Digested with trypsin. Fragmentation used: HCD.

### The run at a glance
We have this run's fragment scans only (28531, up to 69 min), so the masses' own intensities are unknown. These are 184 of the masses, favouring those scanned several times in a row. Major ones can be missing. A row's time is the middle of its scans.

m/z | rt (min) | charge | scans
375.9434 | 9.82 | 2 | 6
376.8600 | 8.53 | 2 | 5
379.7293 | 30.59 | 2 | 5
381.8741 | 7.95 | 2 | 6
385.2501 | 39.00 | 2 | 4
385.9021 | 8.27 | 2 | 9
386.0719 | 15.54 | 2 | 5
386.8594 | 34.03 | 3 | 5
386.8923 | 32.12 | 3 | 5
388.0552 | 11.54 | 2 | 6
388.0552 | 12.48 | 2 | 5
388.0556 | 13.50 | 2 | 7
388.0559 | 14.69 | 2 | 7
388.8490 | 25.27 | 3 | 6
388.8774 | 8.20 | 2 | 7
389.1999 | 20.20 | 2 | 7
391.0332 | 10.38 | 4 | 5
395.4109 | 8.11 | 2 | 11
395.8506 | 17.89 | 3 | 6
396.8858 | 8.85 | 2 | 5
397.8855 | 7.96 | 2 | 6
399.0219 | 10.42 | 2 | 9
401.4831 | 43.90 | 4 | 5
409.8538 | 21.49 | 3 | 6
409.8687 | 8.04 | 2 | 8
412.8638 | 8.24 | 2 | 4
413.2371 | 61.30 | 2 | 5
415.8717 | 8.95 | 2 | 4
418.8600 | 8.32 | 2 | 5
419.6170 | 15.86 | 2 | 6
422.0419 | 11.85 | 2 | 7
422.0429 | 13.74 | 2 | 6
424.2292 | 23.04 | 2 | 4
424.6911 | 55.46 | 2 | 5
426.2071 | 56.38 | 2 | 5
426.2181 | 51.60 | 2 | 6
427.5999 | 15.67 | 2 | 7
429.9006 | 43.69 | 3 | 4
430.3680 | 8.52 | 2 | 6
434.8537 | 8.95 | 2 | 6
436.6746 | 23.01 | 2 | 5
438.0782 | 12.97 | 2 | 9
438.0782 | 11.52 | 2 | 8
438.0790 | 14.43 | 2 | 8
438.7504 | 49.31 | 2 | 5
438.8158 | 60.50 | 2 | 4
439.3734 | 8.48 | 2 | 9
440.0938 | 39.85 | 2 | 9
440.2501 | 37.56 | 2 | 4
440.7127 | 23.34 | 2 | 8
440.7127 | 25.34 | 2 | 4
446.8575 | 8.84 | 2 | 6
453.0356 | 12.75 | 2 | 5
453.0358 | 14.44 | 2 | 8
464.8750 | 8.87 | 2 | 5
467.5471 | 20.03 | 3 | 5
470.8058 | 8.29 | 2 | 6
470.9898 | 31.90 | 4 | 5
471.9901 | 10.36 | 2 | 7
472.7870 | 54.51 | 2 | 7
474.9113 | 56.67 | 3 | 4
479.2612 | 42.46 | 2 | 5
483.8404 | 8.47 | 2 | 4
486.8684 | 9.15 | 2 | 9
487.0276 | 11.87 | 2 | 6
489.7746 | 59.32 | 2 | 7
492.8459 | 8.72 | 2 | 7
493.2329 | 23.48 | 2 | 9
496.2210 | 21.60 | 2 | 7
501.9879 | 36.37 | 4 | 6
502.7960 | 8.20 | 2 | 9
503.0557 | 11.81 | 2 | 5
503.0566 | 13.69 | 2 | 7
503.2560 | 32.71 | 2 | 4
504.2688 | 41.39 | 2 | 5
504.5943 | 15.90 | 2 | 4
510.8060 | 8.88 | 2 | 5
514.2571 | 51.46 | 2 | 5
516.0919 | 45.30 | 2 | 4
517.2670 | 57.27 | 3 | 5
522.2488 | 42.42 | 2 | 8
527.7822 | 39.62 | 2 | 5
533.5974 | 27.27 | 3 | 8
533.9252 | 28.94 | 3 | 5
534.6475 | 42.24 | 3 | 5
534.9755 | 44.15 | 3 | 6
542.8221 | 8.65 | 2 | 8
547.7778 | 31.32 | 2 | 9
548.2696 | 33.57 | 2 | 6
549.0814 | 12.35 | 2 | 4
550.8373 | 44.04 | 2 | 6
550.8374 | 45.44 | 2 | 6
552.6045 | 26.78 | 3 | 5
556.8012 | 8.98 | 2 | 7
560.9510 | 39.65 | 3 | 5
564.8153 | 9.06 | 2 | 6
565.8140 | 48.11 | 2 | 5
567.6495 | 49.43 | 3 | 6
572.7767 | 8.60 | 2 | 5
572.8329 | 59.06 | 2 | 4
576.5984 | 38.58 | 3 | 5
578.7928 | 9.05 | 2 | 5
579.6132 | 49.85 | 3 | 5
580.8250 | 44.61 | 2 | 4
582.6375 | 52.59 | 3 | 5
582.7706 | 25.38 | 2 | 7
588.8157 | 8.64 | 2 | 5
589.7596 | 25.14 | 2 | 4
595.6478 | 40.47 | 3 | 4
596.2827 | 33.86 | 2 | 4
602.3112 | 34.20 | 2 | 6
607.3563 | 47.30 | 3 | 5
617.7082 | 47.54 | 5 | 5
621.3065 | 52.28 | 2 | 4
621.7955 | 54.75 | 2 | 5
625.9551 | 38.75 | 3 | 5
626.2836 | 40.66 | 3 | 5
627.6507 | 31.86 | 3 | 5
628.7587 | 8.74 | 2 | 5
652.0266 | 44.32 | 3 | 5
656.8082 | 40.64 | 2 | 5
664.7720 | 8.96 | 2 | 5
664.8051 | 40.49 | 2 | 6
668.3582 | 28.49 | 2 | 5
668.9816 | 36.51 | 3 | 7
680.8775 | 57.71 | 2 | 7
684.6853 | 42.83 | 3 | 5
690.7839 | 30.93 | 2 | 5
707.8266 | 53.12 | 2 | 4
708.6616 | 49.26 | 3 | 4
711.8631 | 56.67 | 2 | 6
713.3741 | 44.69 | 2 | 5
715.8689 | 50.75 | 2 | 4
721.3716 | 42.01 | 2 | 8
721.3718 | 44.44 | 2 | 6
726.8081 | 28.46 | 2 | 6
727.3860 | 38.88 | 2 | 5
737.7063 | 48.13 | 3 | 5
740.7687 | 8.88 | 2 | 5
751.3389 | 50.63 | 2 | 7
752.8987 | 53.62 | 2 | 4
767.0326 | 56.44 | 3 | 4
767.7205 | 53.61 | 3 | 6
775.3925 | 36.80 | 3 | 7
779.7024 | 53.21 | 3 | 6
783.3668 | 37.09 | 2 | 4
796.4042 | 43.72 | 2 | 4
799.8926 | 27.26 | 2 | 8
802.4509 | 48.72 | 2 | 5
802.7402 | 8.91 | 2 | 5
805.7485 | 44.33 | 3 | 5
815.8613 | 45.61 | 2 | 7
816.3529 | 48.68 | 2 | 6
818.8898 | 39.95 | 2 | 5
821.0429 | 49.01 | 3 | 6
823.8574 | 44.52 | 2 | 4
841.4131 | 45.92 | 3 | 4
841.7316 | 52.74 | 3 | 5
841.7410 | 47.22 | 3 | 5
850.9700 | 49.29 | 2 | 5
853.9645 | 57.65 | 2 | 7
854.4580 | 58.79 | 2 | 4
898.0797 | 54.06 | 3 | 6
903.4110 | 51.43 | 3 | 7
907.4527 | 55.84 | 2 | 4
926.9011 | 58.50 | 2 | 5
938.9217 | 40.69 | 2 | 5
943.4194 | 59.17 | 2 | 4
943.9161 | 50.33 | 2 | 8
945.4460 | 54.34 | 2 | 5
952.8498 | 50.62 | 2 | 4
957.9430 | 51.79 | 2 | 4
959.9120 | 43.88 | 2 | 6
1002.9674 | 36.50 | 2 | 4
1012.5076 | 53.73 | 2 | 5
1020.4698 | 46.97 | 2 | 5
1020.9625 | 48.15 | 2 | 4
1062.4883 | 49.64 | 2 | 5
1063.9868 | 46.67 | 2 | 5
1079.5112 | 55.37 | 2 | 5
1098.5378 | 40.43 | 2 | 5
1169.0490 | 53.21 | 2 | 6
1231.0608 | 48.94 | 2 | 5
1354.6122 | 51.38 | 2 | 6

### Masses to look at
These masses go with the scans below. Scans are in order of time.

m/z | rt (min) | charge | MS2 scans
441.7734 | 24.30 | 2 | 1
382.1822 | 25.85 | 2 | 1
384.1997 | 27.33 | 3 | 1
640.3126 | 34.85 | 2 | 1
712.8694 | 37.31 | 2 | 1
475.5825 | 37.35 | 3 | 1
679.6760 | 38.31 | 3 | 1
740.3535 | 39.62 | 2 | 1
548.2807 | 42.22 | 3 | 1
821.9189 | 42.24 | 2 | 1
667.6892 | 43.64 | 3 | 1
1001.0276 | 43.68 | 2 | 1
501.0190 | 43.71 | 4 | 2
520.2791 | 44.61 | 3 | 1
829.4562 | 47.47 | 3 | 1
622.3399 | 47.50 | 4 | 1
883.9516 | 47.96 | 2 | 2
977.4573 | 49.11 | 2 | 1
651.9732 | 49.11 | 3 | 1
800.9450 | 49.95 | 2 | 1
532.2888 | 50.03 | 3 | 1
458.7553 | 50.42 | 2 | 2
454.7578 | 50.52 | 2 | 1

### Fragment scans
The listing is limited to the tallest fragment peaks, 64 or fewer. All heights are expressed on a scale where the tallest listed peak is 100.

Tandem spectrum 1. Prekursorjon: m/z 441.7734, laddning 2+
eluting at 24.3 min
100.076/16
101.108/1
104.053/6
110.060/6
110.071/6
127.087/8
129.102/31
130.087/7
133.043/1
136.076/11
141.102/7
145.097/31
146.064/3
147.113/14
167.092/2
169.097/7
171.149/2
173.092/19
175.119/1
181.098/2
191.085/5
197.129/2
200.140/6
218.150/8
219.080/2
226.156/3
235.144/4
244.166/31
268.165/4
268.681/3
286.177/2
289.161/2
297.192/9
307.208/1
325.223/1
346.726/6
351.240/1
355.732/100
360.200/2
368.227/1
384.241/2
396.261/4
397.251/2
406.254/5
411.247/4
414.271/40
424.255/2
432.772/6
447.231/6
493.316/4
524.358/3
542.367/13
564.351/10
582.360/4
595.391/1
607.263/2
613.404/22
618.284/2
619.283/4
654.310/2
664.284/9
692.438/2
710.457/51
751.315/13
ID: ATPAKPVAK
Assignment confidence: 99%
Next best: n/a
Ions assigned:
100.076/16 ?
101.108/1 immonium K
104.053/6 ?
110.060/6 ?
110.071/6 ?
127.087/8 ?
129.102/31 y1-H2O+
130.087/7 y1-NH3+
133.043/1 ?
136.076/11 ?
141.102/7 internal-PA-CO
145.097/31 a2+
146.064/3 ?
147.113/14 y1+
167.092/2 ?
169.097/7 internal-PA
171.149/2 ?
173.092/19 b2+
175.119/1 ?
181.098/2 ?
191.085/5 ?
197.129/2 internal-PV
200.140/6 y2-H2O+
218.150/8 y2+
219.080/2 ?
226.156/3 internal-KP
235.144/4 b5++
244.166/31 ?
268.165/4 internal-PVA
268.681/3 ?
286.177/2 ?
289.161/2 ?
297.192/9 internal-PAK
307.208/1 y6++
325.223/1 internal-KPV
346.726/6 ?
351.240/1 ?
355.732/100 y7++
360.200/2 ?
368.227/1 ?
384.241/2 ?
396.261/4 y4-H2O+
397.251/2 ?
406.254/5 y8++
411.247/4 ?
414.271/40 y4+
424.255/2 ?
432.772/6 p-H2O++
447.231/6 ?
493.316/4 internal-PAKPV
524.358/3 ?
542.367/13 y5+
564.351/10 internal-PAKPVA
582.360/4 ?
595.391/1 ?
607.263/2 ?
613.404/22 y6+
618.284/2 ?
619.283/4 ?
654.310/2 ?
664.284/9 ?
692.438/2 ?
710.457/51 y7+
751.315/13 ?
Another precursor seems to contribute: MSGC(cam)SAGGR (2+), giving 175.12 is y1+, 219.08 is b2+, 289.16 is y3+, 360.20 is y4+, 447.23 is y5+, 607.26 is y6+, 664.28 is y7+, 751.32 is y8+

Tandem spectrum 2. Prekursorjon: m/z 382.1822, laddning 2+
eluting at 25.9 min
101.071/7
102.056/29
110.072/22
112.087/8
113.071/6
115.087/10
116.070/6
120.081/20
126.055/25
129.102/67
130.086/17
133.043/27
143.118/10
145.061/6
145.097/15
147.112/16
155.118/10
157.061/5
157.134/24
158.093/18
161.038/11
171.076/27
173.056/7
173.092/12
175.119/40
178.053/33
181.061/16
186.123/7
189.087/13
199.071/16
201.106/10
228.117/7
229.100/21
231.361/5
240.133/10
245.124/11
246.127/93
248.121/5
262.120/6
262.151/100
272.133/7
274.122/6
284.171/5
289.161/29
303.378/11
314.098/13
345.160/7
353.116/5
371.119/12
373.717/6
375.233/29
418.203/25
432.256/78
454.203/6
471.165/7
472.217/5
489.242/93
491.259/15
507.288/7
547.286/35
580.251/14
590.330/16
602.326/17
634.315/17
ID: ESDGLSR
Assignment confidence: 99%
Next best: n/a
Ions assigned:
101.071/7 ?
102.056/29 a1+
110.072/22 ?
112.087/8 immonium R-NH3
113.071/6 ?
115.087/10 ?
116.070/6 ?
120.081/20 ?
126.055/25 ?
129.102/67 ?
130.086/17 ?
133.043/27 ?
143.118/10 ?
145.061/6 ?
145.097/15 ?
147.112/16 ?
155.118/10 ?
157.061/5 ?
157.134/24 ?
158.093/18 y1-NH3+
161.038/11 ?
171.076/27 ?
173.056/7 ?
173.092/12 ?
175.119/40 y1+
178.053/33 ?
181.061/16 ?
186.123/7 ?
189.087/13 a2+
199.071/16 b2-H2O+
201.106/10 ?
228.117/7 ?
229.100/21 ?
231.361/5 ?
240.133/10 ?
245.124/11 y2-NH3+
246.127/93 ?
248.121/5 ?
262.120/6 ?
262.151/100 y2+
272.133/7 ?
274.122/6 ?
284.171/5 ?
289.161/29 ?
303.378/11 ?
314.098/13 b3-H2O+
345.160/7 ?
353.116/5 ?
371.119/12 b4-H2O+
373.717/6 ?
375.233/29 y3+
418.203/25 ?
432.256/78 y4+
454.203/6 ?
471.165/7 ?
472.217/5 ?
489.242/93 ?
491.259/15 ?
507.288/7 ?
547.286/35 y5+
580.251/14 ?
590.330/16 ?
602.326/17 ?
634.315/17 y6+

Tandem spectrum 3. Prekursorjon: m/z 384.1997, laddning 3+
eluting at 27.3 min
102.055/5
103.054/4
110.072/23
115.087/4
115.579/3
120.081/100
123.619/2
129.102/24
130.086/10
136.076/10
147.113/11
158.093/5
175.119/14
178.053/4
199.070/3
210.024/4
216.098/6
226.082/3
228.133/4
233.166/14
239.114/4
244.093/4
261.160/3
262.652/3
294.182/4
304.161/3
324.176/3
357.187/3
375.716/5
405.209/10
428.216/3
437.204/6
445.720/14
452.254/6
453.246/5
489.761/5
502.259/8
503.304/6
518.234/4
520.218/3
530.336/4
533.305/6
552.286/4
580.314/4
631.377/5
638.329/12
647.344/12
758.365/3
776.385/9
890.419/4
ID: FLNENKTER
Assignment confidence: 99%
Next best: n/a
Ions assigned:
102.055/5 immonium E
103.054/4 ?
110.072/23 ?
115.087/4 ?
115.579/3 ?
120.081/100 immonium F
123.619/2 ?
129.102/24 ?
130.086/10 ?
136.076/10 ?
147.113/11 ?
158.093/5 y1-NH3+
175.119/14 y1+
178.053/4 ?
199.070/3 ?
210.024/4 ?
216.098/6 internal-NE-CO
226.082/3 internal-NE-H2O
228.133/4 internal-LN
233.166/14 a2+
239.114/4 ?
244.093/4 internal-NE
261.160/3 b2+
262.652/3 ?
294.182/4 ?
304.161/3 y2+
324.176/3 y5++
357.187/3 b3-H2O+
375.716/5 ?
405.209/10 y3+
428.216/3 ?
437.204/6 y7-NH3++
445.720/14 y7++
452.254/6 ?
453.246/5 ?
489.761/5 ?
502.259/8 y8++
503.304/6 ?
518.234/4 ?
520.218/3 ?
530.336/4 ?
533.305/6 y4+
552.286/4 ?
580.314/4 ?
631.377/5 ?
638.329/12 ?
647.344/12 y5+
758.365/3 ?
776.385/9 y6+
890.419/4 y7+

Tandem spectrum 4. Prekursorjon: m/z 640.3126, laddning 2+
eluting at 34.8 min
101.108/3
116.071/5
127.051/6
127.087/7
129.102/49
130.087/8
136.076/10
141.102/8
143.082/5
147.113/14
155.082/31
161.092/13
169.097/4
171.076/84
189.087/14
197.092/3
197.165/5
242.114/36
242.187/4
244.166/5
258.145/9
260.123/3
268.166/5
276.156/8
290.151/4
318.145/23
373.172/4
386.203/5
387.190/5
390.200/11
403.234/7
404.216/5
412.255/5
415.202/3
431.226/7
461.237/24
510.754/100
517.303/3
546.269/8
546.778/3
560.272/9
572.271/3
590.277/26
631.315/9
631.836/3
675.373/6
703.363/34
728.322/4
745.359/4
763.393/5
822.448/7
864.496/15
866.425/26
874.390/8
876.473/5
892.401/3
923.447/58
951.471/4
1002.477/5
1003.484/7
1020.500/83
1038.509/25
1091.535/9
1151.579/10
ID: TSAPGYLEANEK
Assignment confidence: 99%
Next best: n/a
Ions assigned:
101.108/3 immonium K
116.071/5 ?
127.051/6 ?
127.087/7 internal-PG-CO
129.102/49 y1-H2O+
130.087/8 y1-NH3+
136.076/10 immonium Y
141.102/8 internal-AP-CO
143.082/5 ?
147.113/14 y1+
155.082/31 internal-PG
161.092/13 a2+
169.097/4 internal-AP
171.076/84 b2-H2O+
189.087/14 b2+
197.092/3 ?
197.165/5 ?
242.114/36 b3-H2O+
242.187/4 ?
244.166/5 ?
258.145/9 y2-H2O+
260.123/3 b3+
268.166/5 ?
276.156/8 y2+
290.151/4 ?
318.145/23 internal-PGY
373.172/4 y3-NH3+
386.203/5 ?
387.190/5 ?
390.200/11 y3+
403.234/7 ?
404.216/5 ?
412.255/5 ?
415.202/3 ?
431.226/7 internal-PGYL
461.237/24 y4+
510.754/100 y9++
517.303/3 ?
546.269/8 y10++
546.778/3 ?
560.272/9 internal-PGYLE
572.271/3 y5-H2O+
590.277/26 y5+
631.315/9 ?
631.836/3 ?
675.373/6 ?
703.363/34 y6+
728.322/4 ?
745.359/4 ?
763.393/5 ?
822.448/7 ?
864.496/15 ?
866.425/26 y7+
874.390/8 ?
876.473/5 ?
892.401/3 ?
923.447/58 y8+
951.471/4 ?
1002.477/5 ?
1003.484/7 y9-NH3+
1020.500/83 y9+
1038.509/25 ?
1091.535/9 y10+
1151.579/10 ?

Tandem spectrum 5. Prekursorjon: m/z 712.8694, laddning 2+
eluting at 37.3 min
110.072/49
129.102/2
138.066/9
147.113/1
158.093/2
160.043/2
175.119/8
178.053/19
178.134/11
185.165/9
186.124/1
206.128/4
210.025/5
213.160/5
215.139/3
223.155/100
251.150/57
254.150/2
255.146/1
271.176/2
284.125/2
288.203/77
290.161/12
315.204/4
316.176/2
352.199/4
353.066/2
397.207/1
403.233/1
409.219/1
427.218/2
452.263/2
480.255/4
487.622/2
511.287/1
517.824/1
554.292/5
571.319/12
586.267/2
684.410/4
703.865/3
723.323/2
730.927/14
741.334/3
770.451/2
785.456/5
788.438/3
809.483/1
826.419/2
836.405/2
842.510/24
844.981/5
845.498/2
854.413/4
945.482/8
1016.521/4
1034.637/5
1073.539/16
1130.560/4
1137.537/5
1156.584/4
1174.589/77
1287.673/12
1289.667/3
ID: HITGAC(cam)TLPADLR
Assignment confidence: 99%
Next best: n/a
Ions assigned:
110.072/49 immonium H
129.102/2 ?
138.066/9 ?
147.113/1 ?
158.093/2 y1-NH3+
160.043/2 ?
175.119/8 y1+
178.053/19 ?
178.134/11 ?
185.165/9 ?
186.124/1 ?
206.128/4 ?
210.025/5 ?
213.160/5 ?
215.139/3 internal-IT
223.155/100 a2+
251.150/57 b2+
254.150/2 ?
255.146/1 ?
271.176/2 y2-NH3+
284.125/2 internal-PAD
288.203/77 y2+
290.161/12 ?
315.204/4 ?
316.176/2 ?
352.199/4 b3+
353.066/2 ?
397.207/1 internal-LPAD
403.233/1 y3+
409.219/1 b4+
427.218/2 ?
452.263/2 a5+
480.255/4 b5+
487.622/2 ?
511.287/1 ?
517.824/1 ?
554.292/5 y5-NH3+
571.319/12 y5+
586.267/2 ?
684.410/4 y6+
703.865/3 p-H2O++
723.323/2 b7-H2O+
730.927/14 ?
741.334/3 b7+
770.451/2 ?
785.456/5 y7+
788.438/3 ?
809.483/1 ?
826.419/2 a8+
836.405/2 b8-H2O+
842.510/24 ?
844.981/5 ?
845.498/2 ?
854.413/4 b8+
945.482/8 y8+
1016.521/4 y9+
1034.637/5 ?
1073.539/16 y10+
1130.560/4 ?
1137.537/5 b11+
1156.584/4 y11-H2O+
1174.589/77 y11+
1287.673/12 y12+
1289.667/3 ?

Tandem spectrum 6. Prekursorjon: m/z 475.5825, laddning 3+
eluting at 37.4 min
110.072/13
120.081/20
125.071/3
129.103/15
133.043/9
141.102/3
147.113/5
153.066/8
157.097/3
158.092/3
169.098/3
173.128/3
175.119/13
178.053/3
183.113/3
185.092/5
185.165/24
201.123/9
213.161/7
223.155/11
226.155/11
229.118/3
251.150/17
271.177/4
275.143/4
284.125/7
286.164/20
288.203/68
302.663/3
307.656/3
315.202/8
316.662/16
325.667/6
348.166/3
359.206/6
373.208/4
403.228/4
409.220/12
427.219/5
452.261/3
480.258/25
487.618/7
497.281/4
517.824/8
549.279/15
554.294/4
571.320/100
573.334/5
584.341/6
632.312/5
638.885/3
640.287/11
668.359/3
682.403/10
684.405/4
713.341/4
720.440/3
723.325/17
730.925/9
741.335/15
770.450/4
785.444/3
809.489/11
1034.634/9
The same neutral mass as scan 5, in a different charge state and at about the same time. The peaks in common include that scan's b5+, b7+, y1+, y2+, y3+, y5+, y6+ and y7+.
ID: HITGAC(cam)TLPADLR
Assignment confidence: 99%
Next best: n/a
Ions assigned:
110.072/13 immonium H
120.081/20 ?
125.071/3 ?
129.103/15 ?
133.043/9 immonium C(cam)
141.102/3 internal-PA-CO
147.113/5 ?
153.066/8 ?
157.097/3 ?
158.092/3 y1-NH3+
169.098/3 internal-PA
173.128/3 ?
175.119/13 y1+
178.053/3 ?
183.113/3 ?
185.092/5 ?
185.165/24 ?
201.123/9 internal-DL-CO
213.161/7 ?
223.155/11 a2+
226.155/11 ?
229.118/3 internal-DL
251.150/17 b2+
271.177/4 y2-NH3+
275.143/4 ?
284.125/7 internal-PAD
286.164/20 y5++
288.203/68 y2+
302.663/3 ?
307.656/3 ?
315.202/8 ?
316.662/16 ?
325.667/6 ?
348.166/3 ?
359.206/6 ?
373.208/4 ?
403.228/4 y3+
409.220/12 b4+
427.219/5 ?
452.261/3 a5+
480.258/25 b5+
487.618/7 ?
497.281/4 ?
517.824/8 ?
549.279/15 ?
554.294/4 y5-NH3+
571.320/100 y5+
573.334/5 ?
584.341/6 ?
632.312/5 ?
638.885/3 ?
640.287/11 b6+
668.359/3 ?
682.403/10 ?
684.405/4 y6+
713.341/4 a7+
720.440/3 ?
723.325/17 b7-H2O+
730.925/9 ?
741.335/15 b7+
770.450/4 ?
785.444/3 y7+
809.489/11 ?
1034.634/9 ?
Another precursor seems to contribute: LVLDPSLEPKPKPATPAK (4+), giving 147.11 is y1+, 213.16 is b2+, 315.20 is y3+, 584.34 is y6+, 809.49 is y8+, 1034.63 is y10+

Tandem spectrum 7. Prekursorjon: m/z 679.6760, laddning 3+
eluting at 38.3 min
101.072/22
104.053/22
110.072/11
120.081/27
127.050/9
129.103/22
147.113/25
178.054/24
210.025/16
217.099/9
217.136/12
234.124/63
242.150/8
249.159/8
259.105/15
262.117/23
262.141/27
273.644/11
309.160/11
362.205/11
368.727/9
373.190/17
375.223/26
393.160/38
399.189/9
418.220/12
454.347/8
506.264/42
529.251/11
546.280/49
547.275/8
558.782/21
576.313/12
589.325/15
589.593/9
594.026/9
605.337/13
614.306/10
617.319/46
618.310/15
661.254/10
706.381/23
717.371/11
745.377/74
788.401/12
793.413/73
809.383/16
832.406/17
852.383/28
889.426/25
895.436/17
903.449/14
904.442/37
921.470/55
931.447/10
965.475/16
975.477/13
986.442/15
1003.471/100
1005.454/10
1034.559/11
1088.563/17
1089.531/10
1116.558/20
ID: RFNQAQSGNIQSTVMLDK
Assignment confidence: 99%
Next best: n/a
Ions assigned:
101.072/22 immonium Q
104.053/22 immonium M
110.072/11 ?
120.081/27 immonium F
127.050/9 ?
129.103/22 y1-H2O+
147.113/25 y1+
178.054/24 ?
210.025/16 ?
217.099/9 ?
217.136/12 ?
234.124/63 internal-FN-CO
242.150/8 internal-IQ
249.159/8 ?
259.105/15 internal-SGN
262.117/23 internal-FN
262.141/27 y2+
273.644/11 b4++
309.160/11 b5++
362.205/11 ?
368.727/9 ?
373.190/17 b6++
375.223/26 y3+
393.160/38 ?
399.189/9 ?
418.220/12 b3+
454.347/8 ?
506.264/42 y4+
529.251/11 b4-NH3+
546.280/49 b4+
547.275/8 ?
558.782/21 b10++
576.313/12 ?
589.325/15 a5+
589.593/9 ?
594.026/9 ?
605.337/13 y5+
614.306/10 ?
617.319/46 b5+
618.310/15 ?
661.254/10 ?
706.381/23 y6+
717.371/11 ?
745.377/74 b6+
788.401/12 ?
793.413/73 y7+
809.383/16 ?
832.406/17 b7+
852.383/28 ?
889.426/25 b8+
895.436/17 ?
903.449/14 ?
904.442/37 y8-NH3+
921.470/55 y8+
931.447/10 ?
965.475/16 ?
975.477/13 a9+
986.442/15 b9-NH3+
1003.471/100 b9+
1005.454/10 ?
1034.559/11 y9+
1088.563/17 a10+
1089.531/10 ?
1116.558/20 b10+

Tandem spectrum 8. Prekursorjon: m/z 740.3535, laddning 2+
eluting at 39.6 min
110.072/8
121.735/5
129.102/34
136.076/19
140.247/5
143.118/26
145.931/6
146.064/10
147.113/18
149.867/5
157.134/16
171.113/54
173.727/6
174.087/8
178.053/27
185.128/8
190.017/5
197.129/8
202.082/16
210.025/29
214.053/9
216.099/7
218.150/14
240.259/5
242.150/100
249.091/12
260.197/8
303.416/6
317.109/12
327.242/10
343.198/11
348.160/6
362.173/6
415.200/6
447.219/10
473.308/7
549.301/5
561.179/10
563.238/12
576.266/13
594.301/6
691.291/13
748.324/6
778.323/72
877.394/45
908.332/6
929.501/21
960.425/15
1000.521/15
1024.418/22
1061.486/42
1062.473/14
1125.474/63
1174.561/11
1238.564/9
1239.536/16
ID: GLAITM(ox)VSDENDAK
Assignment confidence: 99%
Next best: n/a
Ions assigned:
110.072/8 ?
121.735/5 ?
129.102/34 y1-H2O+
136.076/19 ?
140.247/5 ?
143.118/26 a2+
145.931/6 ?
146.064/10 ?
147.113/18 y1+
149.867/5 ?
157.134/16 internal-LA-CO
171.113/54 b2+
173.727/6 ?
174.087/8 ?
178.053/27 ?
185.128/8 internal-LA
190.017/5 ?
197.129/8 ?
202.082/16 ?
210.025/29 ?
214.053/9 ?
216.099/7 ?
218.150/14 y2+
240.259/5 ?
242.150/100 b3+
249.091/12 internal-TM(ox)
260.197/8 ?
303.416/6 ?
317.109/12 ?
327.242/10 ?
343.198/11 ?
348.160/6 internal-TM(ox)V
362.173/6 internal-ITM(ox)
415.200/6 ?
447.219/10 y4+
473.308/7 ?
549.301/5 ?
561.179/10 ?
563.238/12 y10++
576.266/13 y5+
594.301/6 ?
691.291/13 y6+
748.324/6 ?
778.323/72 y7+
877.394/45 y8+
908.332/6 ?
929.501/21 ?
960.425/15 y9-CH4SO+
1000.521/15 ?
1024.418/22 y9+
1061.486/42 ?
1062.473/14 ?
1125.474/63 y10+
1174.561/11 y11-CH4SO+
1238.564/9 y11+
1239.536/16 ?

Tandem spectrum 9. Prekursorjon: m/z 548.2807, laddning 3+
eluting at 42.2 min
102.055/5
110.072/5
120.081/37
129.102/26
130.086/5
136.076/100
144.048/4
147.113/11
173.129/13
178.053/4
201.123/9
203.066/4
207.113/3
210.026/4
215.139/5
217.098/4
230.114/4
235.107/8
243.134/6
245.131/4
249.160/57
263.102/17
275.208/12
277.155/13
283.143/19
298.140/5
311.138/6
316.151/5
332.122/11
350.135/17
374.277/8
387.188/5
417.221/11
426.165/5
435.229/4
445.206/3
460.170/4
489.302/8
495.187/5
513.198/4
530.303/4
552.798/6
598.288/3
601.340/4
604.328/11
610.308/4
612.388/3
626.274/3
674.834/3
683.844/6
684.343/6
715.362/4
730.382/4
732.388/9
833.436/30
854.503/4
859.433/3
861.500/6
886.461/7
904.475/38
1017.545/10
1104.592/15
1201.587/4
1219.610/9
ID: IYFDSLATQDDVKK
Assignment confidence: 99%
Next best: n/a
Ions assigned:
102.055/5 ?
110.072/5 ?
120.081/37 immonium F
129.102/26 y1-H2O+
130.086/5 y1-NH3+
136.076/100 immonium Y
144.048/4 ?
147.113/11 y1+
173.129/13 internal-SL-CO
178.053/4 ?
201.123/9 internal-SL
203.066/4 internal-DS
207.113/3 ?
210.026/4 ?
215.139/5 ?
217.098/4 ?
230.114/4 internal-TQ
235.107/8 internal-FD-CO
243.134/6 ?
245.131/4 ?
249.160/57 a2+
263.102/17 internal-FD
275.208/12 y2+
277.155/13 b2+
283.143/19 internal-YF-CO
298.140/5 internal-DSL-H2O
311.138/6 internal-YF
316.151/5 internal-DSL
332.122/11 internal-FDS-H2O
350.135/17 internal-FDS
374.277/8 y3+
387.188/5 internal-DSLA
417.221/11 y7++
426.165/5 internal-YFD
435.229/4 ?
445.206/3 ?
460.170/4 internal-TQDD
489.302/8 y4+
495.187/5 ?
513.198/4 internal-YFDS
530.303/4 ?
552.798/6 y10++
598.288/3 a5+
601.340/4 ?
604.328/11 y5+
610.308/4 y11++
612.388/3 ?
626.274/3 b5+
674.834/3 y12-H2O++
683.844/6 y12++
684.343/6 y12++ iso1
715.362/4 y6-NH3+
730.382/4 ?
732.388/9 y6+
833.436/30 y7+
854.503/4 ?
859.433/3 ?
861.500/6 ?
886.461/7 y8-H2O+
904.475/38 y8+
1017.545/10 y9+
1104.592/15 y10+
1201.587/4 ?
1219.610/9 y11+

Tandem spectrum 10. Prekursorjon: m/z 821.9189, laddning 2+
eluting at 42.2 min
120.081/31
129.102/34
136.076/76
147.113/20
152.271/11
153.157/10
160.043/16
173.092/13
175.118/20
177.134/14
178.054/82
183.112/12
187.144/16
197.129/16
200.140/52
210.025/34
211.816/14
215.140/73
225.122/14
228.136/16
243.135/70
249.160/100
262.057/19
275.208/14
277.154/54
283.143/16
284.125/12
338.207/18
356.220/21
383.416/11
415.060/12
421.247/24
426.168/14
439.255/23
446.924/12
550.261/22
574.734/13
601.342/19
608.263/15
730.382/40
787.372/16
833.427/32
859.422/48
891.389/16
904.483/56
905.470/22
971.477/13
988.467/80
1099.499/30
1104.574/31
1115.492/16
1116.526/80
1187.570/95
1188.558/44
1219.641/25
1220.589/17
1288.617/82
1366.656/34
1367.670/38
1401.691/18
The same neutral mass as scan 9, at another charge and at about the same time. Recurring here: that scan's b2+, y1+, y2+, y7+, y8+ and y10+.
ID: IYFDSLATQDDVKK
Assignment confidence: 99%
Next best: n/a
Ions assigned:
120.081/31 immonium F
129.102/34 y1-H2O+
136.076/76 immonium Y
147.113/20 y1+
152.271/11 ?
153.157/10 ?
160.043/16 ?
173.092/13 ?
175.118/20 ?
177.134/14 ?
178.054/82 ?
183.112/12 ?
187.144/16 ?
197.129/16 ?
200.140/52 ?
210.025/34 ?
211.816/14 ?
215.140/73 ?
225.122/14 ?
228.136/16 ?
243.135/70 ?
249.160/100 a2+
262.057/19 ?
275.208/14 y2+
277.154/54 b2+
283.143/16 ?
284.125/12 ?
338.207/18 ?
356.220/21 ?
383.416/11 ?
415.060/12 ?
421.247/24 ?
426.168/14 internal-YFD
439.255/23 ?
446.924/12 ?
550.261/22 ?
574.734/13 ?
601.342/19 ?
608.263/15 b5-H2O+
730.382/40 ?
787.372/16 ?
833.427/32 y7+
859.422/48 ?
891.389/16 ?
904.483/56 y8+
905.470/22 ?
971.477/13 ?
988.467/80 ?
1099.499/30 ?
1104.574/31 y10+
1115.492/16 ?
1116.526/80 ?
1187.570/95 ?
1188.558/44 ?
1219.641/25 y11+
1220.589/17 ?
1288.617/82 ?
1366.656/34 ?
1367.670/38 ?
1401.691/18 ?

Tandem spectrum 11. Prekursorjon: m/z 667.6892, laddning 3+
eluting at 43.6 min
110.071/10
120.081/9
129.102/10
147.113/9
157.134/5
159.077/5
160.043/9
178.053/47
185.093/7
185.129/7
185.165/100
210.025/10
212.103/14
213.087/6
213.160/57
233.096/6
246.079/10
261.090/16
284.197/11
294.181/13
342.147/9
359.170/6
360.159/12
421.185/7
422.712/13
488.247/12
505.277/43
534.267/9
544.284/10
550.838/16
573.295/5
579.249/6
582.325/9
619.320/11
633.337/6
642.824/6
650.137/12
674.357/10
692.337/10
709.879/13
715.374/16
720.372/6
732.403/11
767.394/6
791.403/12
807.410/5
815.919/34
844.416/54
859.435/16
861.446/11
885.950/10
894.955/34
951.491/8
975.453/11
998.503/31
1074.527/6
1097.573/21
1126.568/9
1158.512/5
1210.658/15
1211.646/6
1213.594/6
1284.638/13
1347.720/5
ID: VLASPDAHLVHELNPNFK
Assignment confidence: 99%
Next best: n/a
Ions assigned:
110.071/10 immonium H
120.081/9 immonium F
129.102/10 y1-H2O+
147.113/9 y1+
157.134/5 internal-LA-CO
159.077/5 internal-AS
160.043/9 ?
178.053/47 ?
185.093/7 internal-SP
185.129/7 internal-LA
185.165/100 a2+
210.025/10 ?
212.103/14 internal-NP
213.087/6 internal-PD
213.160/57 b2+
233.096/6 ?
246.079/10 ?
261.090/16 ?
284.197/11 b3+
294.181/13 y2+
342.147/9 ?
359.170/6 internal-PNF
360.159/12 ?
421.185/7 internal-PDAH
422.712/13 y7-NH3++
488.247/12 y4-NH3+
505.277/43 y4+
534.267/9 internal-PDAHL
544.284/10 ?
550.838/16 ?
573.295/5 y15+++
579.249/6 ?
582.325/9 ?
619.320/11 y5+
633.337/6 internal-PDAHLV
642.824/6 ?
650.137/12 ?
674.357/10 y11++
692.337/10 ?
709.879/13 y12++
715.374/16 y6-NH3+
720.372/6 ?
732.403/11 y6+
767.394/6 y13++
791.403/12 b8+
807.410/5 y14-NH3++
815.919/34 y14++
844.416/54 y7-NH3+
859.435/16 y15++
861.446/11 y7+
885.950/10 y16-H2O++
894.955/34 y16++
951.491/8 y17++
975.453/11 ?
998.503/31 y8+
1074.527/6 ?
1097.573/21 y9+
1126.568/9 ?
1158.512/5 ?
1210.658/15 y10+
1211.646/6 ?
1213.594/6 ?
1284.638/13 ?
1347.720/5 y11+

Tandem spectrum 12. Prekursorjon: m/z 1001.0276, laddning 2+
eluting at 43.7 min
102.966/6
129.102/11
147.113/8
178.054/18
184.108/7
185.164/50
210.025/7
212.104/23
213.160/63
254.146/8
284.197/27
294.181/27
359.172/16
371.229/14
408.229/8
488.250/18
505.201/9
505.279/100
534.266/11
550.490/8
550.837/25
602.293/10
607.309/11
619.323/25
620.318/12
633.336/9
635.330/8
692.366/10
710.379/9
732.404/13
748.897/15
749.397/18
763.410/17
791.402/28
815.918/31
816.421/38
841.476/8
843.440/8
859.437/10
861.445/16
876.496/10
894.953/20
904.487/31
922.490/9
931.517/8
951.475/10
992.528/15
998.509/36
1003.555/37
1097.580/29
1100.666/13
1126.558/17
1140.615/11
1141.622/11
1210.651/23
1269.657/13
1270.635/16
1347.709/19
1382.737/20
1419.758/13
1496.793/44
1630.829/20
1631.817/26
Same neutral mass as scan 11, in a different charge state and at about the same time. Shared peaks include scan 11's y7+, y8+, y9+, y10+, y11+, y14++, y15++ and y16++.
ID: VLASPDAHLVHELNPNFK
Assignment confidence: 99%
Next best: n/a
Ions assigned:
102.966/6 ?
129.102/11 y1-H2O+
147.113/8 y1+
178.054/18 ?
184.108/7 internal-NP-CO
185.164/50 a2+
210.025/7 ?
212.104/23 internal-NP
213.160/63 b2+
254.146/8 ?
284.197/27 b3+
294.181/27 y2+
359.172/16 internal-PNF
371.229/14 b4+
408.229/8 y3+
488.250/18 y4-NH3+
505.201/9 ?
505.279/100 y4+
534.266/11 internal-PDAHL
550.490/8 ?
550.837/25 ?
602.293/10 y5-NH3+
607.309/11 ?
619.323/25 y5+
620.318/12 ?
633.336/9 internal-PDAHLV
635.330/8 b12++
692.366/10 ?
710.379/9 ?
732.404/13 y6+
748.897/15 b14++
749.397/18 b14++ iso1
763.410/17 a8+
791.402/28 b8+
815.918/31 y14++
816.421/38 y14++ iso1
841.476/8 ?
843.440/8 y7-H2O+
859.437/10 y15++
861.445/16 y7+
876.496/10 a9+
894.953/20 y16++
904.487/31 b9+
922.490/9 ?
931.517/8 ?
951.475/10 ?
992.528/15 p-NH3++
998.509/36 y8+
1003.555/37 b10+
1097.580/29 y9+
1100.666/13 ?
1126.558/17 ?
1140.615/11 b11+
1141.622/11 b11+ iso1
1210.651/23 y10+
1269.657/13 b12+
1270.635/16 ?
1347.709/19 y11+
1382.737/20 b13+
1419.758/13 ?
1496.793/44 b14+
1630.829/20 y14+
1631.817/26 ?

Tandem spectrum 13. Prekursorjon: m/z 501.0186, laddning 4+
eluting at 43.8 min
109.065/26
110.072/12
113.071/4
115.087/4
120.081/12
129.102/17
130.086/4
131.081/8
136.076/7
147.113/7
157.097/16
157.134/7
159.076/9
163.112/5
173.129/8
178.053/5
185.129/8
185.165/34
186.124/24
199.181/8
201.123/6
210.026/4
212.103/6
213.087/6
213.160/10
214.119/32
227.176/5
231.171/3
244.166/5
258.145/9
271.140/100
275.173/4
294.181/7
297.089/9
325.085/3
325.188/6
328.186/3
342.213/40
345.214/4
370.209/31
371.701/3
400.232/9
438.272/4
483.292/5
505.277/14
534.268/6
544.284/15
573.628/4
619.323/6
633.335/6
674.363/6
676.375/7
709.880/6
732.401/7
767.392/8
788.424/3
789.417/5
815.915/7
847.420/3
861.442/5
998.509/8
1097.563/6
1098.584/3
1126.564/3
The same neutral mass as scan 11, in a different charge state and at about the same time. Shared peaks include scan 11's y6+, y7+, y8+, y9+, y11++, y12++, y13++ and y14++.
ID: VLASPDAHLVHELNPNFK
Assignment confidence: 99%
Next best: n/a
Ions assigned:
109.065/26 ?
110.072/12 immonium H
113.071/4 ?
115.087/4 ?
120.081/12 immonium F
129.102/17 y1-H2O+
130.086/4 y1-NH3+
131.081/8 ?
136.076/7 ?
147.113/7 y1+
157.097/16 ?
157.134/7 ?
159.076/9 ?
163.112/5 ?
173.129/8 ?
178.053/5 ?
185.129/8 ?
185.165/34 a2+
186.124/24 ?
199.181/8 ?
201.123/6 ?
210.026/4 ?
212.103/6 ?
213.087/6 ?
213.160/10 b2+
214.119/32 ?
227.176/5 ?
231.171/3 ?
244.166/5 ?
258.145/9 ?
271.140/100 ?
275.173/4 ?
294.181/7 y2+
297.089/9 ?
325.085/3 ?
325.188/6 internal-LNP
328.186/3 ?
342.213/40 ?
345.214/4 ?
370.209/31 ?
371.701/3 ?
400.232/9 ?
438.272/4 ?
483.292/5 ?
505.277/14 y4+
534.268/6 internal-PDAHL
544.284/15 y14+++
573.628/4 ?
619.323/6 y5+
633.335/6 internal-PDAHLV
674.363/6 y11++
676.375/7 ?
709.880/6 y12++
732.401/7 y6+
767.392/8 y13++
788.424/3 b15-H2O++
789.417/5 ?
815.915/7 y14++
847.420/3 ?
861.442/5 y7+
998.509/8 y8+
1097.563/6 y9+
1098.584/3 ?
1126.564/3 ?

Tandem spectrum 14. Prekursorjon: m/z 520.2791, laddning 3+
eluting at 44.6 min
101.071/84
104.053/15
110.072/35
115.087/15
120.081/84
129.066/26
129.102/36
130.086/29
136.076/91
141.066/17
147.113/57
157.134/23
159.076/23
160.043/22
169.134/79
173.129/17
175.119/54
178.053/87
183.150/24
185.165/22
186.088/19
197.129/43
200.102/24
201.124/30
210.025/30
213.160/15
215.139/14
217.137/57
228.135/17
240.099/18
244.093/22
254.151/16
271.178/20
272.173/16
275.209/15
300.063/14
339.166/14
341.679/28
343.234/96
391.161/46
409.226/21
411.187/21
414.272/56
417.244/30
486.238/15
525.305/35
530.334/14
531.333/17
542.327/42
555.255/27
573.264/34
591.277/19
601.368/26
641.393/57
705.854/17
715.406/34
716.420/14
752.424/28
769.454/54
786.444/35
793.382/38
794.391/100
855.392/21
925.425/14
ID: QDFLSAQQVQAPVK
Assignment confidence: 99%
Next best: n/a
Ions assigned:
101.071/84 a1+
104.053/15 ?
110.072/35 ?
115.087/15 ?
120.081/84 immonium F
129.066/26 ?
129.102/36 y1-H2O+
130.086/29 y1-NH3+
136.076/91 ?
141.066/17 ?
147.113/57 y1+
157.134/23 ?
159.076/23 ?
160.043/22 ?
169.134/79 ?
173.129/17 ?
175.119/54 ?
178.053/87 ?
183.150/24 ?
185.165/22 ?
186.088/19 ?
197.129/43 ?
200.102/24 ?
201.124/30 ?
210.025/30 ?
213.160/15 ?
215.139/14 ?
217.137/57 ?
228.135/17 ?
240.099/18 ?
244.093/22 b2+
254.151/16 ?
271.178/20 ?
272.173/16 ?
275.209/15 ?
300.063/14 ?
339.166/14 ?
341.679/28 ?
343.234/96 y3+
391.161/46 b3+
409.226/21 ?
411.187/21 ?
414.272/56 y4+
417.244/30 ?
486.238/15 b4-H2O+
525.305/35 y5-NH3+
530.334/14 ?
531.333/17 ?
542.327/42 y5+
555.255/27 ?
573.264/34 b5-H2O+
591.277/19 b5+
601.368/26 ?
641.393/57 y6+
705.854/17 ?
715.406/34 ?
716.420/14 ?
752.424/28 y7-NH3+
769.454/54 y7+
786.444/35 ?
793.382/38 ?
794.391/100 ?
855.392/21 ?
925.425/14 ?

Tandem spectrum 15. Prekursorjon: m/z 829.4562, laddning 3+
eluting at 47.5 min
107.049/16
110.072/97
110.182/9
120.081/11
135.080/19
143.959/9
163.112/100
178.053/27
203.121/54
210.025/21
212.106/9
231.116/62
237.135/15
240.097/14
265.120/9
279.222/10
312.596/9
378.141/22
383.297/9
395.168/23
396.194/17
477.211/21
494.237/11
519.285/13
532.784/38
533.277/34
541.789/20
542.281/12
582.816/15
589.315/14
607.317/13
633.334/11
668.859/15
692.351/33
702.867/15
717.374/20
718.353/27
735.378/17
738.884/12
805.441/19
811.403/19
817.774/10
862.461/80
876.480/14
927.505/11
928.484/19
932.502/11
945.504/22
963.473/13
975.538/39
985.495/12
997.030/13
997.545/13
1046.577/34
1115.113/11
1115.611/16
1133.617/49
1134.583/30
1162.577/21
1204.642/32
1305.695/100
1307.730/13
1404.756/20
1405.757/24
ID: QEHVLQPLHVTASALGLSTETVR
Assignment confidence: 90%
Next best: n/a
Ions assigned:
107.049/16 ?
110.072/97 immonium H
110.182/9 ?
120.081/11 ?
135.080/19 ?
143.959/9 ?
163.112/100 ?
178.053/27 ?
203.121/54 ?
210.025/21 ?
212.106/9 ?
231.116/62 ?
237.135/15 internal-HV
240.097/14 b2-H2O+
265.120/9 ?
279.222/10 ?
312.596/9 ?
378.141/22 b3-NH3+
383.297/9 ?
395.168/23 b3+
396.194/17 ?
477.211/21 b4-NH3+
494.237/11 b4+
519.285/13 ?
532.784/38 b9-H2O++
533.277/34 b9-NH3++
541.789/20 b9++
542.281/12 ?
582.816/15 b10-NH3++
589.315/14 b5-H2O+
607.317/13 b5+
633.334/11 b11-NH3++
668.859/15 b12-NH3++
692.351/33 y6+
702.867/15 ?
717.374/20 b6-H2O+
718.353/27 b6-NH3+
735.378/17 b6+
738.884/12 ?
805.441/19 y7+
811.403/19 ?
817.774/10 ?
862.461/80 y8+
876.480/14 y17++
927.505/11 b8-H2O+
928.484/19 b8-NH3+
932.502/11 b18-H2O++
945.504/22 b8+
963.473/13 ?
975.538/39 y9+
985.495/12 ?
997.030/13 ?
997.545/13 ?
1046.577/34 y10+
1115.113/11 y21++
1115.611/16 y11-H2O+
1133.617/49 y11+
1134.583/30 ?
1162.577/21 ?
1204.642/32 y12+
1305.695/100 y13+
1307.730/13 ?
1404.756/20 y14+
1405.757/24 y14+ iso1

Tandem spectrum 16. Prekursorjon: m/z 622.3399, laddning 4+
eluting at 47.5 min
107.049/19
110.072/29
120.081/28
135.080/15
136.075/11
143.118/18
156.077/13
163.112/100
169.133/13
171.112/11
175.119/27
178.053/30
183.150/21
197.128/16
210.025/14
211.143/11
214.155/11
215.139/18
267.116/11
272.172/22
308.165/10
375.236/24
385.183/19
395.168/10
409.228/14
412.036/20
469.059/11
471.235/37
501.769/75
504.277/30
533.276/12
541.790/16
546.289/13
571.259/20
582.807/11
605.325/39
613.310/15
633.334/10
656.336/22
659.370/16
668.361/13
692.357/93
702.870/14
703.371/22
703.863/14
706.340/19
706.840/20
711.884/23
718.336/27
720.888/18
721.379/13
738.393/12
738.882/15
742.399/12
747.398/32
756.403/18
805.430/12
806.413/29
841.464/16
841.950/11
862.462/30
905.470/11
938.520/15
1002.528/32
The same neutral mass as scan 15, in a different charge state and at about the same time. Recurring here: that scan's b3+, b9++, y6+ and y8+.
ID: QEHVLQPLHVTASALGLSTETVR
Assignment confidence: 99%
Next best: n/a
Ions assigned:
107.049/19 ?
110.072/29 immonium H
120.081/28 ?
135.080/15 ?
136.075/11 ?
143.118/18 ?
156.077/13 ?
163.112/100 ?
169.133/13 ?
171.112/11 ?
175.119/27 y1+
178.053/30 ?
183.150/21 ?
197.128/16 ?
210.025/14 ?
211.143/11 ?
214.155/11 ?
215.139/18 ?
267.116/11 ?
272.172/22 ?
308.165/10 ?
375.236/24 y3+
385.183/19 ?
395.168/10 b3+
409.228/14 ?
412.036/20 ?
469.059/11 ?
471.235/37 ?
501.769/75 ?
504.277/30 y4+
533.276/12 b9-NH3++
541.790/16 b9++
546.289/13 ?
571.259/20 ?
582.807/11 b10-NH3++
605.325/39 y5+
613.310/15 ?
633.334/10 b11-NH3++
656.336/22 ?
659.370/16 ?
668.361/13 b12-H2O++
692.357/93 y6+
702.870/14 ?
703.371/22 ?
703.863/14 ?
706.340/19 ?
706.840/20 ?
711.884/23 b13-H2O++
718.336/27 ?
720.888/18 b13++
721.379/13 ?
738.393/12 b21+++
738.882/15 ?
742.399/12 ?
747.398/32 b14-H2O++
756.403/18 b14++
805.430/12 ?
806.413/29 ?
841.464/16 b16++
841.950/11 ?
862.462/30 y8+
905.470/11 ?
938.520/15 ?
1002.528/32 ?

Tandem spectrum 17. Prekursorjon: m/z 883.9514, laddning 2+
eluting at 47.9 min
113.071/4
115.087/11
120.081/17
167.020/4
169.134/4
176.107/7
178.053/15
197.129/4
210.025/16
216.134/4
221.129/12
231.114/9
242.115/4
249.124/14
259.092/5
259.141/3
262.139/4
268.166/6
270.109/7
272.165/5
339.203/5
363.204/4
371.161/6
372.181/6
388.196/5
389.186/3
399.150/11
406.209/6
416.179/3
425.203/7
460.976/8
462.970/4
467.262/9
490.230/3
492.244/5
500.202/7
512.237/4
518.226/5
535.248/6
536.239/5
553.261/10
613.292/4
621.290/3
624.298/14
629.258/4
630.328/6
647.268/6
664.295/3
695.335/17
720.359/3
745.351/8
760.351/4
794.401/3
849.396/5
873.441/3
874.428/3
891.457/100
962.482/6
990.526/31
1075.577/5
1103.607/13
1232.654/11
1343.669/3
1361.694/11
ID: unidentified

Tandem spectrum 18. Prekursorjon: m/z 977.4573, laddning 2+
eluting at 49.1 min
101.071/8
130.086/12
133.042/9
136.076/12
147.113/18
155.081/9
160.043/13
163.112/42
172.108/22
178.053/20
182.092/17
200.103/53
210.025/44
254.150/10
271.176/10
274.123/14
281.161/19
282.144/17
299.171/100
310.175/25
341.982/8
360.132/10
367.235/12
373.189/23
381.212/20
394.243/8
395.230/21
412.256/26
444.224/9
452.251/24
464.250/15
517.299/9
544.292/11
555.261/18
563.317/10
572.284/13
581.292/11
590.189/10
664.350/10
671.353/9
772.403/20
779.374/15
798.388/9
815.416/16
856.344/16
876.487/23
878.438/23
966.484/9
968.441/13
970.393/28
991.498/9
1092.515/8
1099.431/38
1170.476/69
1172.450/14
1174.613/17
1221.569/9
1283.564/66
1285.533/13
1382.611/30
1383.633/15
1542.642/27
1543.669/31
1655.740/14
ID: QAVLC(cam)VLAENC(cam)DEAAYK
Assignment confidence: 99%
Next best: n/a
Ions assigned:
101.071/8 a1+
130.086/12 y1-NH3+
133.042/9 immonium C(cam)
136.076/12 immonium Y
147.113/18 y1+
155.081/9 ?
160.043/13 ?
163.112/42 ?
172.108/22 a2+
178.053/20 ?
182.092/17 b2-H2O+
200.103/53 b2+
210.025/44 ?
254.150/10 ?
271.176/10 a3+
274.123/14 internal-LC(cam)
281.161/19 b3-H2O+
282.144/17 b3-NH3+
299.171/100 b3+
310.175/25 y2+
341.982/8 ?
360.132/10 ?
367.235/12 ?
373.189/23 internal-VLC(cam)
381.212/20 y3+
394.243/8 b4-H2O+
395.230/21 b4-NH3+
412.256/26 b4+
444.224/9 internal-AVLC(cam)
452.251/24 y4+
464.250/15 ?
517.299/9 ?
544.292/11 a5+
555.261/18 b5-NH3+
563.317/10 ?
572.284/13 b5+
581.292/11 y5+
590.189/10 ?
664.350/10 ?
671.353/9 b6+
772.403/20 ?
779.374/15 ?
798.388/9 ?
815.416/16 ?
856.344/16 y7+
876.487/23 ?
878.438/23 ?
966.484/9 ?
968.441/13 p-H2O++
970.393/28 y8+
991.498/9 ?
1092.515/8 ?
1099.431/38 y9+
1170.476/69 y10+
1172.450/14 ?
1174.613/17 ?
1221.569/9 ?
1283.564/66 y11+
1285.533/13 ?
1382.611/30 y12+
1383.633/15 ?
1542.642/27 y13+
1543.669/31 ?
1655.740/14 y14+

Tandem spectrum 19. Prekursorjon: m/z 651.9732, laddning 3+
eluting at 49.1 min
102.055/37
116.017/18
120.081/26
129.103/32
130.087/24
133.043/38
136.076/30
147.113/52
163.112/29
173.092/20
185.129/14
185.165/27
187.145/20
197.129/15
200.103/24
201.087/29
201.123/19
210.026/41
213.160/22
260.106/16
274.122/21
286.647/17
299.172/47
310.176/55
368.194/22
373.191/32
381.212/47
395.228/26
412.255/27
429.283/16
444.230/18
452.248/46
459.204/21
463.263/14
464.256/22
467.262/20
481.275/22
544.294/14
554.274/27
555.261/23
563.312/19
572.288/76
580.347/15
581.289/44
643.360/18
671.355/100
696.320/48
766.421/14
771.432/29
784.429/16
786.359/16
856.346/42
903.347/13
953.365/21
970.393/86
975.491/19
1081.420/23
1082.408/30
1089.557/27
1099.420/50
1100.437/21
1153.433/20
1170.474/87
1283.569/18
The same neutral mass as scan 18, at another charge and at about the same time. Shared peaks include that scan's y2+, y3+, y4+, y5+, y7+, y8+, y10+ and y11+.
ID: QAVLC(cam)VLAENC(cam)DEAAYK
Assignment confidence: 99%
Next best: n/a
Ions assigned:
102.055/37 immonium E
116.017/18 ?
120.081/26 ?
129.103/32 y1-H2O+
130.087/24 y1-NH3+
133.043/38 immonium C(cam)
136.076/30 immonium Y
147.113/52 y1+
163.112/29 ?
173.092/20 internal-AE-CO
185.129/14 internal-LA
185.165/27 internal-VL-CO
187.145/20 ?
197.129/15 ?
200.103/24 b2+
201.087/29 internal-AE
201.123/19 ?
210.026/41 ?
213.160/22 internal-VL
260.106/16 internal-C(cam)V
274.122/21 internal-LC(cam)
286.647/17 ?
299.172/47 b3+
310.176/55 y2+
368.194/22 ?
373.191/32 internal-VLC(cam)
381.212/47 y3+
395.228/26 b4-NH3+
412.255/27 b4+
429.283/16 ?
444.230/18 internal-AVLC(cam)
452.248/46 y4+
459.204/21 ?
463.263/14 ?
464.256/22 ?
467.262/20 ?
481.275/22 ?
544.294/14 a5+
554.274/27 b5-H2O+
555.261/23 b5-NH3+
563.312/19 ?
572.288/76 b5+
580.347/15 ?
581.289/44 y5+
643.360/18 a6+
671.355/100 b6+
696.320/48 y6+
766.421/14 b7-H2O+
771.432/29 ?
784.429/16 ?
786.359/16 ?
856.346/42 y7+
903.347/13 ?
953.365/21 y8-NH3+
970.393/86 y8+
975.491/19 ?
1081.420/23 y9-H2O+
1082.408/30 y9-NH3+
1089.557/27 ?
1099.420/50 ?
1100.437/21 ?
1153.433/20 y10-NH3+
1170.474/87 y10+
1283.569/18 y11+

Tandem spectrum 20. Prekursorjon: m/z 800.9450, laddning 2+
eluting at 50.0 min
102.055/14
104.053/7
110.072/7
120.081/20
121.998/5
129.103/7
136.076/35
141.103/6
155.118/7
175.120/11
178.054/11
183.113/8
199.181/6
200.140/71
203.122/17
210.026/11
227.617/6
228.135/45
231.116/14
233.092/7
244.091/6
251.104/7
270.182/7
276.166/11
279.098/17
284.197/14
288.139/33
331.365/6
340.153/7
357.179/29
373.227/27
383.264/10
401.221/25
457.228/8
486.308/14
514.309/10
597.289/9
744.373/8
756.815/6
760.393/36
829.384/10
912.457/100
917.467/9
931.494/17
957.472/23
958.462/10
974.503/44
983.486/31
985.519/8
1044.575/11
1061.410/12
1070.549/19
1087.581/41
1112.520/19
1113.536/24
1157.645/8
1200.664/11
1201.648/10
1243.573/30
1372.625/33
ID: MVGLIIGR(cit)GGEQITR
Assignment confidence: 90%
Next best: n/a
Ions assigned:
102.055/14 immonium E
104.053/7 immonium M
110.072/7 ?
120.081/20 ?
121.998/5 ?
129.103/7 ?
136.076/35 ?
141.103/6 ?
155.118/7 ?
175.120/11 y1+
178.054/11 ?
183.113/8 ?
199.181/6 ?
200.140/71 ?
203.122/17 a2+
210.026/11 ?
227.617/6 ?
228.135/45 ?
231.116/14 b2+
233.092/7 ?
244.091/6 internal-GGE
251.104/7 ?
270.182/7 internal-VGL
276.166/11 y2+
279.098/17 ?
284.197/14 internal-GLI
288.139/33 b3+
331.365/6 ?
340.153/7 ?
357.179/29 ?
373.227/27 a4+
383.264/10 internal-VGLI
401.221/25 b4+
457.228/8 ?
486.308/14 a5+
514.309/10 b5+
597.289/9 ?
744.373/8 ?
756.815/6 ?
760.393/36 y7+
829.384/10 ?
912.457/100 ?
917.467/9 y8+
931.494/17 ?
957.472/23 y9-NH3+
958.462/10 ?
974.503/44 y9+
983.486/31 ?
985.519/8 ?
1044.575/11 ?
1061.410/12 ?
1070.549/19 y10-NH3+
1087.581/41 y10+
1112.520/19 ?
1113.536/24 ?
1157.645/8 ?
1200.664/11 y11+
1201.648/10 ?
1243.573/30 ?
1372.625/33 ?

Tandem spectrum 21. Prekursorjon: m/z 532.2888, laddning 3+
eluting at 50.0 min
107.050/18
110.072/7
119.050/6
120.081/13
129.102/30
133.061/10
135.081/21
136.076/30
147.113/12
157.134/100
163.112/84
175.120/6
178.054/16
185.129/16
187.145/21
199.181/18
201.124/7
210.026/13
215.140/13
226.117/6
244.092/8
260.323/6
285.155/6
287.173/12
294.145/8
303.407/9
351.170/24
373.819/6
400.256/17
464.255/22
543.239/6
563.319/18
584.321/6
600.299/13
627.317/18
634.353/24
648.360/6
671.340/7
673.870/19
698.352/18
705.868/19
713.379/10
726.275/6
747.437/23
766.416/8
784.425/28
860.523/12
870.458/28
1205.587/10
ID: AIDQDKLLAYLGM(ox)K
Assignment confidence: 99%
Next best: n/a
Ions assigned:
107.050/18 ?
110.072/7 ?
119.050/6 ?
120.081/13 ?
129.102/30 y1-H2O+
133.061/10 ?
135.081/21 ?
136.076/30 immonium Y
147.113/12 y1+
157.134/100 a2+
163.112/84 ?
175.120/6 ?
178.054/16 ?
185.129/16 b2+
187.145/21 ?
199.181/18 ?
201.124/7 ?
210.026/13 ?
215.140/13 ?
226.117/6 ?
244.092/8 ?
260.323/6 ?
285.155/6 ?
287.173/12 y3-CH4SO+
294.145/8 y2+
303.407/9 ?
351.170/24 y3+
373.819/6 ?
400.256/17 y4-CH4SO+
464.255/22 y4+
543.239/6 b5+
563.319/18 y5-CH4SO+
584.321/6 y10++
600.299/13 ?
627.317/18 y5+
634.353/24 y6-CH4SO+
648.360/6 y11++
671.340/7 b6+
673.870/19 y12-CH4SO++
698.352/18 y6+
705.868/19 y12++
713.379/10 ?
726.275/6 ?
747.437/23 y7-CH4SO+
766.416/8 b7-H2O+
784.425/28 b7+
860.523/12 y8-CH4SO+
870.458/28 ?
1205.587/10 ?

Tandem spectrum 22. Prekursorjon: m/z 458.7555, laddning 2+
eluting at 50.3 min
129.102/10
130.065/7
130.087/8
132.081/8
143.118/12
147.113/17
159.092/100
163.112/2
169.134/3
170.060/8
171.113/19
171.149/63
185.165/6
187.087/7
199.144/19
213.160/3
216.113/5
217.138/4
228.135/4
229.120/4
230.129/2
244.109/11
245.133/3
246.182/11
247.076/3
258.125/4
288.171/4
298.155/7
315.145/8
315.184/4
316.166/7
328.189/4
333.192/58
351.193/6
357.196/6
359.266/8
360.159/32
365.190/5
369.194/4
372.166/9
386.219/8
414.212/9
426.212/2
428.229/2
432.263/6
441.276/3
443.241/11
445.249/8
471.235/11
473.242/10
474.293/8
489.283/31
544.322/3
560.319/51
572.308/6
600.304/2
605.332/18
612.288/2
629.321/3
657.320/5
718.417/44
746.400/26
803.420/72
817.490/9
ID: LGWAGVWK
Assignment confidence: 99%
Next best: n/a
Ions assigned:
129.102/10 y1-H2O+
130.065/7 ?
130.087/8 y1-NH3+
132.081/8 ?
143.118/12 a2+
147.113/17 y1+
159.092/100 immonium W
163.112/2 ?
169.134/3 ?
170.060/8 ?
171.113/19 b2+
171.149/63 ?
185.165/6 ?
187.087/7 ?
199.144/19 ?
213.160/3 ?
216.113/5 internal-GW-CO
217.138/4 ?
228.135/4 internal-AGV
229.120/4 ?
230.129/2 internal-WA-CO
244.109/11 internal-GW
245.133/3 ?
246.182/11 ?
247.076/3 ?
258.125/4 internal-WA
288.171/4 ?
298.155/7 ?
315.145/8 internal-GWA
315.184/4 y2-H2O+
316.166/7 y2-NH3+
328.189/4 ?
333.192/58 y2+
351.193/6 ?
357.196/6 b3+
359.266/8 ?
360.159/32 ?
365.190/5 y6-NH3++
369.194/4 ?
372.166/9 internal-GWAG
386.219/8 ?
414.212/9 internal-WAGV
426.212/2 ?
428.229/2 b4+
432.263/6 y3+
441.276/3 ?
443.241/11 ?
445.249/8 ?
471.235/11 ?
473.242/10 ?
474.293/8 ?
489.283/31 y4+
544.322/3 ?
560.319/51 y5+
572.308/6 ?
600.304/2 ?
605.332/18 ?
612.288/2 ?
629.321/3 ?
657.320/5 ?
718.417/44 ?
746.400/26 y6+
803.420/72 y7+
817.490/9 ?
Another precursor seems to contribute: VVIMDLVK (2+), giving 199.14 is b2+, 246.18 is y2+, 359.27 is y3+, 474.29 is y4+, 605.33 is y5+, 718.42 is y6+, 817.49 is y7+

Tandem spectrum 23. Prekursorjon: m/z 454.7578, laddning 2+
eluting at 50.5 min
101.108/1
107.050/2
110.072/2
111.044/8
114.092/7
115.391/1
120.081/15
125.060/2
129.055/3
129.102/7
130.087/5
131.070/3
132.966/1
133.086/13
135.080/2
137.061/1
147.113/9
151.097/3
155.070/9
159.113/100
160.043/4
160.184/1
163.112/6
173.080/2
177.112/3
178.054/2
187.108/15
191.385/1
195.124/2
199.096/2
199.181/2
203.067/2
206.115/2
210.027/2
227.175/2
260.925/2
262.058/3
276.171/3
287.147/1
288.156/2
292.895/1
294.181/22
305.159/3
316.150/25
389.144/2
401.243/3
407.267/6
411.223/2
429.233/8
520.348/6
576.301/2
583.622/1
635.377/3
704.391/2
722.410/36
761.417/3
ID: SVSDLLFK
Assignment confidence: 99%
Next best: n/a
Ions assigned:
101.108/1 immonium K
107.050/2 ?
110.072/2 ?
111.044/8 ?
114.092/7 ?
115.391/1 ?
120.081/15 immonium F
125.060/2 ?
129.055/3 ?
129.102/7 y1-H2O+
130.087/5 y1-NH3+
131.070/3 ?
132.966/1 ?
133.086/13 ?
135.080/2 ?
137.061/1 ?
147.113/9 y1+
151.097/3 ?
155.070/9 ?
159.113/100 a2+
160.043/4 ?
160.184/1 ?
163.112/6 ?
173.080/2 ?
177.112/3 ?
178.054/2 ?
187.108/15 b2+
191.385/1 ?
195.124/2 ?
199.096/2 ?
199.181/2 internal-LL-CO
203.067/2 internal-SD
206.115/2 ?
210.027/2 ?
227.175/2 internal-LL
260.925/2 ?
262.058/3 ?
276.171/3 y2-H2O+
287.147/1 ?
288.156/2 ?
292.895/1 ?
294.181/22 y2+
305.159/3 ?
316.150/25 internal-SDL
389.144/2 ?
401.243/3 ?
407.267/6 y3+
411.223/2 ?
429.233/8 internal-SDLL
520.348/6 y4+
576.301/2 ?
583.622/1 ?
635.377/3 y5+
704.391/2 y6-H2O+
722.410/36 y6+
761.417/3 ?

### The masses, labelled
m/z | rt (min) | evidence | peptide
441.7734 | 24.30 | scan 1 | ATPAKPVAK
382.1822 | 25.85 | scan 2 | ESDGLSR
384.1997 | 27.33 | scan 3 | FLNENKTER
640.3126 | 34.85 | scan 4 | TSAPGYLEANEK
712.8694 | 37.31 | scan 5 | HITGAC(cam)TLPADLR
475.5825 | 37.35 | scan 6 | HITGAC(cam)TLPADLR
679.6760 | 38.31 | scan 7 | RFNQAQSGNIQSTVMLDK
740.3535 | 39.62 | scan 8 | GLAITM(ox)VSDENDAK
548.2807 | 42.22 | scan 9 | IYFDSLATQDDVKK
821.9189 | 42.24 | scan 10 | IYFDSLATQDDVKK
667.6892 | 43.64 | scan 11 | VLASPDAHLVHELNPNFK
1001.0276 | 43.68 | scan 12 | VLASPDAHLVHELNPNFK
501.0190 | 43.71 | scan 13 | VLASPDAHLVHELNPNFK
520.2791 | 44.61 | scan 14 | QDFLSAQQVQAPVK
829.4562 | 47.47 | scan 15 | QEHVLQPLHVTASALGLSTETVR
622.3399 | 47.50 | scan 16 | QEHVLQPLHVTASALGLSTETVR
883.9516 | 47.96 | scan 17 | unassigned
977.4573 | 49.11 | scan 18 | QAVLC(cam)VLAENC(cam)DEAAYK
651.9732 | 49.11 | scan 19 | QAVLC(cam)VLAENC(cam)DEAAYK
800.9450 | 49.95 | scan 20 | MVGLIIGR(cit)GGEQITR
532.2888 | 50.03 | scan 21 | AIDQDKLLAYLGM(ox)K
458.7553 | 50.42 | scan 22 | LGWAGVWK
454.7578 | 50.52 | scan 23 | SVSDLLFK